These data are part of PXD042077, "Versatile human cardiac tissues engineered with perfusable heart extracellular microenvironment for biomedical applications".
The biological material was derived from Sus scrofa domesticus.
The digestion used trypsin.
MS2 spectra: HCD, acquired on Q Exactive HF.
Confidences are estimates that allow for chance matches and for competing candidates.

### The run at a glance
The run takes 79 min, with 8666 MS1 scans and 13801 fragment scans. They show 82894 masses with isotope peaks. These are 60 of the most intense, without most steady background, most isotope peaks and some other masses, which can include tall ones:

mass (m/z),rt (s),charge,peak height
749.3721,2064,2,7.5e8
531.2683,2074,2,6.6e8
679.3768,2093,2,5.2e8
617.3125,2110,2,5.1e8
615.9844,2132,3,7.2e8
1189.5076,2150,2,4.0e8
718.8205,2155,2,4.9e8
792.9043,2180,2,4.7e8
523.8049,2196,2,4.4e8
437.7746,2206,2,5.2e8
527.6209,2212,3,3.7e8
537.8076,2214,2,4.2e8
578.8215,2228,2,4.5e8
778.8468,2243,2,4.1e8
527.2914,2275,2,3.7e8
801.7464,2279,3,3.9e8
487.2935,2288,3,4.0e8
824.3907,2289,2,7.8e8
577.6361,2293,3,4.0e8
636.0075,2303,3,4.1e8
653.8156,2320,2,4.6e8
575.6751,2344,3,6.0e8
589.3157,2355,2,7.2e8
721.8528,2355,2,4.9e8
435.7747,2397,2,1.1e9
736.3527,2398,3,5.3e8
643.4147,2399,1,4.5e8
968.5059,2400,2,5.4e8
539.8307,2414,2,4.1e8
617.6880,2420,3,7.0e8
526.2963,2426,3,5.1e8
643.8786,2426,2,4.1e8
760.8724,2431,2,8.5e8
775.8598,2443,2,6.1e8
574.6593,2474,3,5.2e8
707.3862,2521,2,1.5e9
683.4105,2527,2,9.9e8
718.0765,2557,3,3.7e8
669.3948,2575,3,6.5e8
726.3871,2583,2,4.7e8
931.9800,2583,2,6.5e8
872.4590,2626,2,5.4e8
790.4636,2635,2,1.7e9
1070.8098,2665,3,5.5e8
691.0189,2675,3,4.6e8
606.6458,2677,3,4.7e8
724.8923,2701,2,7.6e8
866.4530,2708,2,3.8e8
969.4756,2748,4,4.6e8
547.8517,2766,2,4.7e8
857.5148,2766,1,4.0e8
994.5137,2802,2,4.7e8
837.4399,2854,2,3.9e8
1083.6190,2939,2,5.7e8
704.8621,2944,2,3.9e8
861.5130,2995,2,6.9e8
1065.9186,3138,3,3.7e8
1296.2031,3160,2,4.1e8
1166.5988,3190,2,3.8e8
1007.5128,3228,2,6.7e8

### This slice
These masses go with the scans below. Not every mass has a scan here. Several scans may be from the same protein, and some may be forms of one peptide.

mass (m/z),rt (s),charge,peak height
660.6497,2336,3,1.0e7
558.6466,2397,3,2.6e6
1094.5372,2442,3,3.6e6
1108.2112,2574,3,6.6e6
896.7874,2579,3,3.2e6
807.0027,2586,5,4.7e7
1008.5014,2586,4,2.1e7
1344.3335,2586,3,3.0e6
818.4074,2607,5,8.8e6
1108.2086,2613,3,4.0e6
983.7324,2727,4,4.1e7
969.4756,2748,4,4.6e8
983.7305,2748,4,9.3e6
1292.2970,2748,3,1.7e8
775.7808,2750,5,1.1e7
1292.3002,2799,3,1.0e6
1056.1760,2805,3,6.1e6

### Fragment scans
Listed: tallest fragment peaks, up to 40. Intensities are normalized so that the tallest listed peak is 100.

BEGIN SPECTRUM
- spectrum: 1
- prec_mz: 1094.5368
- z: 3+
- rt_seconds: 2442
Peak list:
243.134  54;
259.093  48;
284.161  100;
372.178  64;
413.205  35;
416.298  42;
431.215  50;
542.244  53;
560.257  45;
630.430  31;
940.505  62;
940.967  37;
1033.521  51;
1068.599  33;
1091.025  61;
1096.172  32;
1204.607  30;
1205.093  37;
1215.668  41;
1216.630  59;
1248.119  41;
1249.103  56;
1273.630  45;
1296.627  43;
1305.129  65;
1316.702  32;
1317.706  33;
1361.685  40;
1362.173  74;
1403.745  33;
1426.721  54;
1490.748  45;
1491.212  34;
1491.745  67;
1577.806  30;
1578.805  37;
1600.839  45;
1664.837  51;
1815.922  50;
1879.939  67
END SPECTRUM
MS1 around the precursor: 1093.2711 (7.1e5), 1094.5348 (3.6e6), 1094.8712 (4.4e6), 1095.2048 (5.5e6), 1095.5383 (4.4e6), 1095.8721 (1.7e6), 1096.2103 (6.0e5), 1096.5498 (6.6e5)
Potential peptides:
* TSIEELNSNIDSVSQSSSSTFQYM(ox)TLLKR [0.99]
From: Fibrinogen beta chain (A0A480TMT6)
Peak identities: 243.134 -> IE internal, 259.093 -> EE internal, 284.161 -> b3-H2O+, 372.178 -> IEE internal, 413.205 -> b4-H2O+, 416.298 -> y3+, 431.215 -> b4+, 542.244 -> b5-H2O+, 560.257 -> b5+, 630.430 -> y5+, 1033.521 -> y18++, 1068.599 -> y8+, 1091.025 -> y19++, 1204.607 -> y21++, 1215.668 -> y9+, 1248.119 -> y22++, 1296.627 -> y23-NH3++, 1305.129 -> y23++, 1316.702 -> y10+, 1317.706 -> y10+ iso1, 1361.685 -> y24++, 1403.745 -> y11+, 1490.748 -> y12+, 1491.745 -> y12+ iso1, 1577.806 -> y13+, 1578.805 -> y13+ iso1, 1600.839 -> y14-CH4SO+, 1664.837 -> y14+, 1815.922 -> y16-CH4SO+, 1879.939 -> y16+

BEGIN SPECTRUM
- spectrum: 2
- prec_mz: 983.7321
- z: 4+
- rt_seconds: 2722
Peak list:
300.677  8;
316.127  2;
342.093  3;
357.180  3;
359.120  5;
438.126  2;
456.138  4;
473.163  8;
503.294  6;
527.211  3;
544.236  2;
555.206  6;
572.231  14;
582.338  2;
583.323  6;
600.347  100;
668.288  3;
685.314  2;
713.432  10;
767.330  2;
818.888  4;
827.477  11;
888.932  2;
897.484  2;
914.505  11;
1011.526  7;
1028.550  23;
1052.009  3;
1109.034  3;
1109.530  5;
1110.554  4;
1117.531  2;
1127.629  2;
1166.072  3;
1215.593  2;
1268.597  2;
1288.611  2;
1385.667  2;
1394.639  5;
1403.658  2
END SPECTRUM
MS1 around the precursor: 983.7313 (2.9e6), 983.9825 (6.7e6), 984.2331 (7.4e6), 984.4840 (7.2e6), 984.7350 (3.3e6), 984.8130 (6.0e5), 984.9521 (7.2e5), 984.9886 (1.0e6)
Potential peptides: unassigned

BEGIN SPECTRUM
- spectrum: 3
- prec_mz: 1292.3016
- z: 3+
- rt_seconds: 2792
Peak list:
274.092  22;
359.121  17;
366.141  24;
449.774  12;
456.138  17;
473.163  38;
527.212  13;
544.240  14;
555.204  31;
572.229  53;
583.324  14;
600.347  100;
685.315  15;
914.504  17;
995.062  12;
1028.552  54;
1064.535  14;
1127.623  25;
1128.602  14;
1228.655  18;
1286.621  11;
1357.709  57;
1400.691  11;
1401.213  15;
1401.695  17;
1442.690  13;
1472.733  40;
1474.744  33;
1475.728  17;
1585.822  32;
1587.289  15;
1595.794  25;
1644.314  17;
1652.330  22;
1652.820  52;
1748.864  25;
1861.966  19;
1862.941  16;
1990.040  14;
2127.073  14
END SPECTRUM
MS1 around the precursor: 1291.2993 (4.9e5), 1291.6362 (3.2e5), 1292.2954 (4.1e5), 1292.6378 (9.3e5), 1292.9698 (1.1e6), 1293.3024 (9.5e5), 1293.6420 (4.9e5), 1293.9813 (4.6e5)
Potential peptides:
* DNENVINEFSSELEKHQLYIDETVNSNIPTNLR [0.99]
From: Fibrinogen beta chain (A0A480TMT6)
Peak identities: 359.121 -> b3+, 456.138 -> b4-NH3+, 473.163 -> b4+, 544.240 -> a5+, 555.204 -> b5-NH3+, 572.229 -> b5+, 583.324 -> y5-NH3+, 600.347 -> y5+, 685.315 -> b6+, 914.504 -> y8+, 1028.552 -> y9+, 1127.623 -> y10+, 1228.655 -> y11+, 1286.621 -> prec-NH3+++, 1357.709 -> y12+, 1400.691 -> y24++, 1472.733 -> y13+, 1585.822 -> y14+, 1587.289 -> y27-NH3++, 1595.794 -> y27++, 1652.330 -> y28++, 1652.820 -> y28++ iso1, 1748.864 -> y15+, 1861.966 -> y16+, 1990.040 -> y17+, 2127.073 -> y18+

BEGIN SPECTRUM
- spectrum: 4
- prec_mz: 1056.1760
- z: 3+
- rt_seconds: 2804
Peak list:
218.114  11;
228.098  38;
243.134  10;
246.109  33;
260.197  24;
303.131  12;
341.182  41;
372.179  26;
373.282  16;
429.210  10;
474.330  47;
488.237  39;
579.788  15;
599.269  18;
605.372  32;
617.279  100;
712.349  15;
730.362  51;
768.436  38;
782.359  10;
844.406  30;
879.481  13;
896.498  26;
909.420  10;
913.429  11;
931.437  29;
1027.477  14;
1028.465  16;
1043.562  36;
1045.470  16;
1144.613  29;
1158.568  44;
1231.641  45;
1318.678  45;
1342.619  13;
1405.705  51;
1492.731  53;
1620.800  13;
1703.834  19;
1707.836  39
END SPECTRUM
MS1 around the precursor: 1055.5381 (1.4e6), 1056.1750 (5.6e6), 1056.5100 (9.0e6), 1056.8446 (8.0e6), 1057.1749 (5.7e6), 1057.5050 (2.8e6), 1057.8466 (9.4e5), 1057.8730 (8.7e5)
Potential peptides:
* (cam)-TSIEELNSNIDSVSQSSSSTFQYMTLLK [0.75]
From: Fibrinogen beta chain (A0A480TMT6), if the peptide is right
Peak identities: 218.114 -> a2+, 228.098 -> b2-H2O+, 243.134 -> IE internal, 246.109 -> b2+, 260.197 -> y2+, 303.131 -> SQS internal, 341.182 -> b3-H2O+, 372.179 -> IEE internal, 373.282 -> y3+, 429.210 -> LNSN internal, 474.330 -> y4+, 488.237 -> b4+, 599.269 -> b5-H2O+, 605.372 -> y5+, 617.279 -> b5+, 712.349 -> b6-H2O+, 730.362 -> b6+, 768.436 -> y6+, 844.406 -> b7+, 896.498 -> y7+, 913.429 -> b8-H2O+, 931.437 -> b8+, 1027.477 -> b9-H2O+, 1028.465 -> b9-NH3+, 1043.562 -> y8+, 1045.470 -> b9+, 1144.613 -> y9+, 1158.568 -> b10+, 1231.641 -> y10+, 1318.678 -> y11+, 1342.619 -> b12-H2O+, 1405.705 -> y12+, 1492.731 -> y13+, 1620.800 -> y14+, 1707.836 -> y15+

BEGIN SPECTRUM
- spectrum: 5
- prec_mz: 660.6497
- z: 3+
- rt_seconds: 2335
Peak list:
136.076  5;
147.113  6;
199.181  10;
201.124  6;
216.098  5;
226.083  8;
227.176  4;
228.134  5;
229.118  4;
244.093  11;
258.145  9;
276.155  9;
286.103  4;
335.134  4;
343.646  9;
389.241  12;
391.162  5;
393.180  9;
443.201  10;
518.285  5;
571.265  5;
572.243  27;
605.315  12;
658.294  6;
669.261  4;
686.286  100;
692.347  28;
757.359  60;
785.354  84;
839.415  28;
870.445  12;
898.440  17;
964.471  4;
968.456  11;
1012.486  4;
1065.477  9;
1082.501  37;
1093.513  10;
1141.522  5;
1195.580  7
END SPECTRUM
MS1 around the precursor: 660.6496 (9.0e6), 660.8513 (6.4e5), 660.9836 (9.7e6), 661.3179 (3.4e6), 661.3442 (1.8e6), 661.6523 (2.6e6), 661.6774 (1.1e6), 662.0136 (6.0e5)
Potential peptides:
* (cam)-RDNENVINEFSSELEK [0.70]
From: Fibrinogen beta chain (A0A480TMT6), if the peptide is right
Peak identities: 147.113 -> y1+, 216.098 -> NE-CO internal, 226.083 -> NE-H2O internal, 228.134 -> IN internal, 244.093 -> NE internal, 258.145 -> y2-H2O+, 276.155 -> y2+, 335.134 -> b5-NH3++, 343.646 -> b5++, 389.241 -> y3+, 391.162 -> NEF internal, 393.180 -> b6++, 443.201 -> b3+, 518.285 -> y4+, 571.265 -> b9++, 572.243 -> b4+, 605.315 -> y5+, 658.294 -> a5+, 669.261 -> b5-NH3+, 686.286 -> b5+, 692.347 -> y6+, 757.359 -> a6+, 785.354 -> b6+, 839.415 -> y7+, 870.445 -> a7+, 898.440 -> b7+, 968.456 -> y8+, 1012.486 -> b8+, 1065.477 -> y9-NH3+, 1082.501 -> y9+, 1141.522 -> b9+, 1195.580 -> y10+

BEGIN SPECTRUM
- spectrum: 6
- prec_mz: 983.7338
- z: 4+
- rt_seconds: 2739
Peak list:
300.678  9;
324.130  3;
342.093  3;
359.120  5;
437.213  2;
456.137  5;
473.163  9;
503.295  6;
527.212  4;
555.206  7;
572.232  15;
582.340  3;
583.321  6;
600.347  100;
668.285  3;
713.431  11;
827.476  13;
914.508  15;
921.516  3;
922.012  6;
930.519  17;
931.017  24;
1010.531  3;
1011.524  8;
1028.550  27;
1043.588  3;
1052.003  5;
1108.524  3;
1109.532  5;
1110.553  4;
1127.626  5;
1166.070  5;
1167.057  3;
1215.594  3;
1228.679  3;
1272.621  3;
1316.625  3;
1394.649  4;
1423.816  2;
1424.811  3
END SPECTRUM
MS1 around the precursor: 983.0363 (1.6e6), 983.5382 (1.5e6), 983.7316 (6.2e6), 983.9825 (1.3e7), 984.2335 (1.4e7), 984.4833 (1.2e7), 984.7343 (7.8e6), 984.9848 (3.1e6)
Potential peptides: unidentified

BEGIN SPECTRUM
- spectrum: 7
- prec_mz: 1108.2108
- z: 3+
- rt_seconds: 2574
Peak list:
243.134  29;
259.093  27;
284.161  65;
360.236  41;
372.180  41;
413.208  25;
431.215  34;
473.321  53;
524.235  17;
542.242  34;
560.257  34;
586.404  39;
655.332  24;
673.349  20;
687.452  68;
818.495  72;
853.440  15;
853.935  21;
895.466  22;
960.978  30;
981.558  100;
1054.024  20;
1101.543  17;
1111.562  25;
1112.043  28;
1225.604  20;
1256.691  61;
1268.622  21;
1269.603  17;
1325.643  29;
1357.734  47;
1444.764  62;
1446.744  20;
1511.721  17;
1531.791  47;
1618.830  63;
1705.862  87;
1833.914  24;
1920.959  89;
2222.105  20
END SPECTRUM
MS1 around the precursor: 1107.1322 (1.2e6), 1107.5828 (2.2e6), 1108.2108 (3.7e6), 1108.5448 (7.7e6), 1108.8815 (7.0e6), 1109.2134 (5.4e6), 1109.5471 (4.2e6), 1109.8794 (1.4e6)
Compared with scan 1, this peptide measures about 41.02 Da heavier. Shared peaks include that scan's b4+ and b5+. Moved by the same mass: that scan's y9+ to 1256.691, y10+ to 1357.734, y11+ to 1444.764, y12+ to 1531.791, y13+ to 1618.830.
Potential peptides:
* TSIEELNSNIDSVSQSSSSTFQYMTLLK(cam)R [0.75]
From: Fibrinogen beta chain (A0A480TMT6), if the peptide is right
Peak identities: 243.134 -> IE internal, 259.093 -> EE internal, 284.161 -> b3-H2O+, 360.236 -> y2+, 372.180 -> IEE internal, 413.208 -> b4-H2O+, 431.215 -> b4+, 473.321 -> y3+, 542.242 -> b5-H2O+, 560.257 -> b5+, 586.404 -> y4+, 655.332 -> b6-H2O+, 673.349 -> b6+, 687.452 -> y5+, 818.495 -> y6+, 853.440 -> y14++, 853.935 -> y14++ iso1, 960.978 -> y16++, 981.558 -> y7+, 1054.024 -> y18++, 1101.543 -> b10+, 1256.691 -> y9+, 1268.622 -> y22++, 1325.643 -> y23++, 1357.734 -> y10+, 1444.764 -> y11+, 1531.791 -> y12+, 1618.830 -> y13+, 1705.862 -> y14+, 1833.914 -> y15+, 1920.959 -> y16+, 2222.105 -> y19+

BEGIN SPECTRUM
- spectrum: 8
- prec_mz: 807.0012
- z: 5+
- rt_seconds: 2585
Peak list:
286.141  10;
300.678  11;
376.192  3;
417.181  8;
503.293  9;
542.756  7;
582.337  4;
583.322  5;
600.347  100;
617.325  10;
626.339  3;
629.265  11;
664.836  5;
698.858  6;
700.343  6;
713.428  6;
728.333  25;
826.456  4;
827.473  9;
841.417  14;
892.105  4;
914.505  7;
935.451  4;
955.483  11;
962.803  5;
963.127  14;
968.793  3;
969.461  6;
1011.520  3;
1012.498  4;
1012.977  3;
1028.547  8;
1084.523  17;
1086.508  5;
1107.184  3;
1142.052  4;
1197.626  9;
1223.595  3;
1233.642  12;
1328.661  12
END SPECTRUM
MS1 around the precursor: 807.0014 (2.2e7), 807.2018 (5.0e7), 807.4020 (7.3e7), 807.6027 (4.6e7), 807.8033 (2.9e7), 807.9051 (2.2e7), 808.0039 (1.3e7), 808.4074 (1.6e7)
Compared with scan 3, the neutral mass is about 156.09 Da heavier. Recurring here: scan 3's y5+, y8+ and y9+. Shifted by that mass: scan 3's b4+ to 629.265 (b5+ here), b5+ to 728.333 (b6+ here), b6+ to 841.417 (b7+ here).
Potential peptides:
* RDNENVINEFSSELEKHQLYIDETVNSNIPTNLR [0.90]
From: Fibrinogen beta chain (A0A480TMT6)
Peak identities: 300.678 -> y5++, 503.293 -> y4+, 542.756 -> b9++, 582.337 -> y5-H2O+, 583.322 -> y5-NH3+, 600.347 -> y5+, 629.265 -> b5+, 700.343 -> a6+, 713.428 -> y6+, 728.333 -> b6+, 827.473 -> y7+, 841.417 -> b7+, 892.105 -> b22+++, 914.505 -> y8+, 968.793 -> b24+++, 1011.520 -> y9-NH3+, 1012.977 -> b17-NH3++, 1028.547 -> y9+, 1142.052 -> b19++, 1223.595 -> b20++

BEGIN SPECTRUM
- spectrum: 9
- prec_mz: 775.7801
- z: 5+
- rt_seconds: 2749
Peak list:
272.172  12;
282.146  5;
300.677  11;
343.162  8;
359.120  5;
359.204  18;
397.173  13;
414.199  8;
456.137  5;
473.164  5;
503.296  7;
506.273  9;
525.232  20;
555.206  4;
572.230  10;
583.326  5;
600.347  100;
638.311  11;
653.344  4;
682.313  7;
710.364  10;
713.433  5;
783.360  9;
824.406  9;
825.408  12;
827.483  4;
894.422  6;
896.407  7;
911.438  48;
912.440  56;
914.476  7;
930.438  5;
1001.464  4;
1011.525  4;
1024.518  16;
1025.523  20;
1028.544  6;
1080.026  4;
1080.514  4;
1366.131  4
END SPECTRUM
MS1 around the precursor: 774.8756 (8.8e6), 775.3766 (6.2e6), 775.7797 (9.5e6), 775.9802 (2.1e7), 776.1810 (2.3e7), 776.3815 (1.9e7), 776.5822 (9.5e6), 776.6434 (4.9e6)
Same neutral mass as scan 3, at another charge. Recurring here: that scan's b3+, b4+, b5+, y5+ and y9+.
Potential peptides:
* DNENVINEFSSELEKHQLYIDETVNSNIPTNLR [0.90]
From: Fibrinogen beta chain (A0A480TMT6)
Peak identities: 300.677 -> y5++, 343.162 -> ENV internal, 359.120 -> b3+, 456.137 -> b4-NH3+, 473.164 -> b4+, 503.296 -> y4+, 555.206 -> b5-NH3+, 572.230 -> b5+, 583.326 -> y5-NH3+, 600.347 -> y5+, 713.433 -> y6+, 827.483 -> y7+, 1011.525 -> y9-NH3+, 1028.544 -> y9+, 1366.131 -> b23-NH3++

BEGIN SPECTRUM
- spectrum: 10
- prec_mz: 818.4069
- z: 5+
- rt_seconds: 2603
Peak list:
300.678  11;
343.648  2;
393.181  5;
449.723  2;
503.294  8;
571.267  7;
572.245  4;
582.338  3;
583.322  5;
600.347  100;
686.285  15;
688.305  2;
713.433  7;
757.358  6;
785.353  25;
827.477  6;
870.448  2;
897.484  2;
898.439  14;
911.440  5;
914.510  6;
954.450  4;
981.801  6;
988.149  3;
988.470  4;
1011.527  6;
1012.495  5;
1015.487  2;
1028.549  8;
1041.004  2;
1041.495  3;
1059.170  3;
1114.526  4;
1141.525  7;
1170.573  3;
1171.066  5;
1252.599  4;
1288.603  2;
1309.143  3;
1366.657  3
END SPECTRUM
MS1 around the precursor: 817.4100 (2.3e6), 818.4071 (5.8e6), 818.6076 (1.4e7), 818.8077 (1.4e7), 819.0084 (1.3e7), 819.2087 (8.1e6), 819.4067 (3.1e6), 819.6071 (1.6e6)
Potential peptides:
* (cam)-RDNENVINEFSSELEKHQLYIDETVNSNIPTNLR [0.40]
From: Fibrinogen beta chain (A0A480TMT6), if the peptide is right
Peak identities: 300.678 -> y5++, 343.648 -> b5++, 393.181 -> b6++, 449.723 -> b7++, 503.294 -> y4+, 571.267 -> b9++, 572.245 -> b4+, 582.338 -> y5-H2O+, 583.322 -> y5-NH3+, 600.347 -> y5+, 686.285 -> b5+, 713.433 -> y6+, 757.358 -> a6+, 785.353 -> b6+, 827.477 -> y7+, 870.448 -> a7+, 897.484 -> y8-NH3+, 898.439 -> b7+, 914.510 -> y8+, 1011.527 -> y9-NH3+, 1028.549 -> y9+, 1141.525 -> b9+, 1170.573 -> b19++, 1171.066 -> b19++ iso1, 1288.603 -> b10+

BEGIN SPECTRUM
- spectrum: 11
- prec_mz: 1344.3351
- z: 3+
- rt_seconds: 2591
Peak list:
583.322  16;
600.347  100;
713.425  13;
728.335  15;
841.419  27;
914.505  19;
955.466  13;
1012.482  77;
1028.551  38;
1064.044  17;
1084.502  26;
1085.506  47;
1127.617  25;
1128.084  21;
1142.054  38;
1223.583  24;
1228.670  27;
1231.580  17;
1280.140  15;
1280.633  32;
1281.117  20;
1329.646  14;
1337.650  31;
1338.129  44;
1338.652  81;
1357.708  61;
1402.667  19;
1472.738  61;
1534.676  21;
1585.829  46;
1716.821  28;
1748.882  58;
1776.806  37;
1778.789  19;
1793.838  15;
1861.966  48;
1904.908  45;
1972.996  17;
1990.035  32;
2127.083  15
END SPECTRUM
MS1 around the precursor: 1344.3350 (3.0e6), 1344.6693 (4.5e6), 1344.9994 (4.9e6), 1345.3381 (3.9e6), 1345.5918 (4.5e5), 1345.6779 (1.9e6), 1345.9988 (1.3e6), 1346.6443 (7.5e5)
The same neutral mass as scan 8, at another charge and at about the same time. The peaks in common include scan 8's b6+, b7+, b19++, b20++, y5+, y6+, y8+ and y9+.
Potential peptides:
* RDNENVINEFSSELEKHQLYIDETVNSNIPTNLR [0.99]
From: Fibrinogen beta chain (A0A480TMT6)
Peak identities: 583.322 -> y5-NH3+, 600.347 -> y5+, 713.425 -> y6+, 728.335 -> b6+, 841.419 -> b7+, 914.505 -> y8+, 955.466 -> b8+, 1012.482 -> b17-H2O++, 1028.551 -> y9+, 1064.044 -> y18++, 1084.502 -> b9+, 1085.506 -> b18++, 1127.617 -> y10+, 1128.084 -> y19++, 1142.054 -> b19++, 1223.583 -> b20++, 1228.670 -> y11+, 1231.580 -> b10+, 1280.140 -> b21++, 1280.633 -> b21++ iso1, 1337.650 -> b22++, 1338.652 -> prec-NH3+++, 1357.708 -> y12+, 1472.738 -> y13+, 1534.676 -> b13+, 1585.829 -> y14+, 1748.882 -> y15+, 1776.806 -> b15+, 1861.966 -> y16+, 1904.908 -> b16+, 1972.996 -> y17-NH3+, 1990.035 -> y17+, 2127.083 -> y18+

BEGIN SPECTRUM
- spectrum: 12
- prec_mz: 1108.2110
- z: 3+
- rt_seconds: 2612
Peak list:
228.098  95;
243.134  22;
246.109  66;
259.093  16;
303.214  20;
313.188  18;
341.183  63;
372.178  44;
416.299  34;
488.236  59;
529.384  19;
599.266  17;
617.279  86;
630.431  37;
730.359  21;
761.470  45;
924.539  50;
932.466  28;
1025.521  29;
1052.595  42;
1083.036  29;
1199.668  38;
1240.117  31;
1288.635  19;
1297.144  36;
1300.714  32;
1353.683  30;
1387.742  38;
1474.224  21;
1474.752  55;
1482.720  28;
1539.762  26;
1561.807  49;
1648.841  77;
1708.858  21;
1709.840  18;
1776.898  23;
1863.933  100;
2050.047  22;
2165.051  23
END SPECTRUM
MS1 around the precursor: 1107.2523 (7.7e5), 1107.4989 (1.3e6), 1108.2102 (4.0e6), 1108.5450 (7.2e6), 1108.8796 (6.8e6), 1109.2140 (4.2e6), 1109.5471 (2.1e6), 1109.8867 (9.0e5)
Potential peptides:
* (cam)-TSIEELNSNIDSVSQSSSSTFQYMTLLKR [0.75]
From: Fibrinogen beta chain (A0A480TMT6), if the peptide is right
Peak identities: 228.098 -> b2-H2O+, 243.134 -> IE internal, 246.109 -> b2+, 259.093 -> EE internal, 303.214 -> y2+, 341.183 -> b3-H2O+, 372.178 -> IEE internal, 416.299 -> y3+, 488.236 -> b4+, 529.384 -> y4+, 599.266 -> b5-H2O+, 617.279 -> b5+, 630.431 -> y5+, 730.359 -> b6+, 761.470 -> y6+, 924.539 -> y7+, 932.466 -> y16++, 1025.521 -> y18++, 1052.595 -> y8+, 1083.036 -> y19++, 1199.668 -> y9+, 1240.117 -> y22++, 1297.144 -> y23++, 1300.714 -> y10+, 1353.683 -> y24++, 1387.742 -> y11+, 1482.720 -> y26++, 1561.807 -> y13+, 1648.841 -> y14+, 1776.898 -> y15+, 1863.933 -> y16+, 2050.047 -> y18+, 2165.051 -> y19+

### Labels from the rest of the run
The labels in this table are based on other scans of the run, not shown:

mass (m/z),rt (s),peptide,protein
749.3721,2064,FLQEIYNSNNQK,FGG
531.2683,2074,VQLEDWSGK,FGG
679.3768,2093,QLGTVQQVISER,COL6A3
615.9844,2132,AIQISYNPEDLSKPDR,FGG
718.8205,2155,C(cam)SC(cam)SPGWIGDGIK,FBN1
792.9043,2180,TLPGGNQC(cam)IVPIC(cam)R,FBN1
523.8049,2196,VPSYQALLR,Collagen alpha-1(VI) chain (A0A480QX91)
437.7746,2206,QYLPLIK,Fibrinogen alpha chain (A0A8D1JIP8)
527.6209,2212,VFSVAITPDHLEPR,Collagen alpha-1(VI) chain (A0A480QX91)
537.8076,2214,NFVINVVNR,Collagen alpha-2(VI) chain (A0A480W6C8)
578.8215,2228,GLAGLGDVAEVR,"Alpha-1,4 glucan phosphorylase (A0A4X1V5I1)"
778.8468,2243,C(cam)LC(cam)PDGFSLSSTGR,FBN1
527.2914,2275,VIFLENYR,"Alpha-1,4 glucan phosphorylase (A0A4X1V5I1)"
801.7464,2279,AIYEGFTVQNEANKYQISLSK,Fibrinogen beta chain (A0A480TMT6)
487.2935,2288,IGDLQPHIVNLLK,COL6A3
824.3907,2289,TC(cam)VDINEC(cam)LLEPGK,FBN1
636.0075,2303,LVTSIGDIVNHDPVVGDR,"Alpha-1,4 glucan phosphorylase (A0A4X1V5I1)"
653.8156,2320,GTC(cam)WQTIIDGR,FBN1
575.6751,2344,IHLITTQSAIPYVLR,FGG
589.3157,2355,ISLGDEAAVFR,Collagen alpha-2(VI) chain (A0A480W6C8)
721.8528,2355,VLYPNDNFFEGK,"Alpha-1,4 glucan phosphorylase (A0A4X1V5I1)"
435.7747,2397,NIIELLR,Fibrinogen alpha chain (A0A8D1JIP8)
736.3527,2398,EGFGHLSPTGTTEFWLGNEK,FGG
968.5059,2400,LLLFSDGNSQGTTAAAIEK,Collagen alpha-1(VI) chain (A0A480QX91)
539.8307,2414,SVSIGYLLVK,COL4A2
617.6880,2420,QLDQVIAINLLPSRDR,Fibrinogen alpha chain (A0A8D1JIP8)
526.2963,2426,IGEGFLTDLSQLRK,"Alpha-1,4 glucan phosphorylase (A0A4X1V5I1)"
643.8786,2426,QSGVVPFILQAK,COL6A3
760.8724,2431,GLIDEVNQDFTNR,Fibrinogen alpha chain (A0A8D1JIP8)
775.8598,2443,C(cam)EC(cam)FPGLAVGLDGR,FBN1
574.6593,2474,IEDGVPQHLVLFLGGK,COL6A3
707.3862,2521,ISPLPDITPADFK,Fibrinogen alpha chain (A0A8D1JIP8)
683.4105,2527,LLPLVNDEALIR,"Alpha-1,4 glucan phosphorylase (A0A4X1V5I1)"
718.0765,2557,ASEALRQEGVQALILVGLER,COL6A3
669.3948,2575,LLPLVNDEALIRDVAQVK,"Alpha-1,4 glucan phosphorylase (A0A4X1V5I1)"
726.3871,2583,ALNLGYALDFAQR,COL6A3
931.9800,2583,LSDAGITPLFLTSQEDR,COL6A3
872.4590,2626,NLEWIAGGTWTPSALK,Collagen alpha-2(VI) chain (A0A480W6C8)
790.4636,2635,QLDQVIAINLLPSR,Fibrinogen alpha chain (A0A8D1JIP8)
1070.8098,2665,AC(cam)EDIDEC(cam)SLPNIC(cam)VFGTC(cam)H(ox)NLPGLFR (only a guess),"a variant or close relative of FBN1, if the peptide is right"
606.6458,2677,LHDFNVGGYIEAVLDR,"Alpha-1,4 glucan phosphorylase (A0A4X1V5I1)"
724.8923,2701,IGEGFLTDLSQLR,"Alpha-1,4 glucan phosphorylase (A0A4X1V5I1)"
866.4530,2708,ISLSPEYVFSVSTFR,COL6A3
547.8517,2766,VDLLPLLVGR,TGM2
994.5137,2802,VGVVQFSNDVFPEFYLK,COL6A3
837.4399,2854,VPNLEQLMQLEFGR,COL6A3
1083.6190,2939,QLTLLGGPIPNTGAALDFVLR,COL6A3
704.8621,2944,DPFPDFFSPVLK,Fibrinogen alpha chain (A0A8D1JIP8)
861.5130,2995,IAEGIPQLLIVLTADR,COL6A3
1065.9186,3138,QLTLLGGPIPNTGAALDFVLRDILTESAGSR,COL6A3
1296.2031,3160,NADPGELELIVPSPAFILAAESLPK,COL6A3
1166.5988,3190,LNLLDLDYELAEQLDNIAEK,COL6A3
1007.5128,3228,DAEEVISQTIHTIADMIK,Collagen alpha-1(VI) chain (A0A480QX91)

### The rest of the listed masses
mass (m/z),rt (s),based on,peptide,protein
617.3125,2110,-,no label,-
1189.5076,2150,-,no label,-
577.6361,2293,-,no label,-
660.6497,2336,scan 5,(cam)-RDNENVINEFSSELEK (uncertain),"Fibrinogen beta chain (A0A480TMT6), if the peptide is right"
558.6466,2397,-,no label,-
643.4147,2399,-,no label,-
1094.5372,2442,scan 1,TSIEELNSNIDSVSQSSSSTFQYM(ox)TLLKR,Fibrinogen beta chain (A0A480TMT6)
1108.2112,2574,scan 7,TSIEELNSNIDSVSQSSSSTFQYMTLLK(cam)R (uncertain),"Fibrinogen beta chain (A0A480TMT6), if the peptide is right"
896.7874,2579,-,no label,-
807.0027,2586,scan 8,RDNENVINEFSSELEKHQLYIDETVNSNIPTNLR,Fibrinogen beta chain (A0A480TMT6)
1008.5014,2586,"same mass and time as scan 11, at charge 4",RDNENVINEFSSELEKHQLYIDETVNSNIPTNLR,Fibrinogen beta chain (A0A480TMT6)
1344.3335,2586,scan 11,RDNENVINEFSSELEKHQLYIDETVNSNIPTNLR,Fibrinogen beta chain (A0A480TMT6)
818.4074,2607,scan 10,(cam)-RDNENVINEFSSELEKHQLYIDETVNSNIPTNLR (only a guess),"Fibrinogen beta chain (A0A480TMT6), if the peptide is right"
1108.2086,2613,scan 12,(cam)-TSIEELNSNIDSVSQSSSSTFQYMTLLKR (uncertain),"Fibrinogen beta chain (A0A480TMT6), if the peptide is right"
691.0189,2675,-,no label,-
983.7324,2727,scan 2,no label,-
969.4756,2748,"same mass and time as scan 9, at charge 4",DNENVINEFSSELEKHQLYIDETVNSNIPTNLR,Fibrinogen beta chain (A0A480TMT6)
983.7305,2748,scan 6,no label,-
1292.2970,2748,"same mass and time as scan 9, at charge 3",DNENVINEFSSELEKHQLYIDETVNSNIPTNLR,Fibrinogen beta chain (A0A480TMT6)
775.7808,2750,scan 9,DNENVINEFSSELEKHQLYIDETVNSNIPTNLR,Fibrinogen beta chain (A0A480TMT6)
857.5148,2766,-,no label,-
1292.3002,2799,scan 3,DNENVINEFSSELEKHQLYIDETVNSNIPTNLR,Fibrinogen beta chain (A0A480TMT6)
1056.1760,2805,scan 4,(cam)-TSIEELNSNIDSVSQSSSSTFQYMTLLK (uncertain),"Fibrinogen beta chain (A0A480TMT6), if the peptide is right"

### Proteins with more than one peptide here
- Scans 1, 3, 8, 9 and 11: 3 peptides of Fibrinogen beta chain (A0A480TMT6). These scans cover residues 129-157 and 167-200 of its 495 residues. Scans 4, 5, 7, 10 and 12 may belong here too.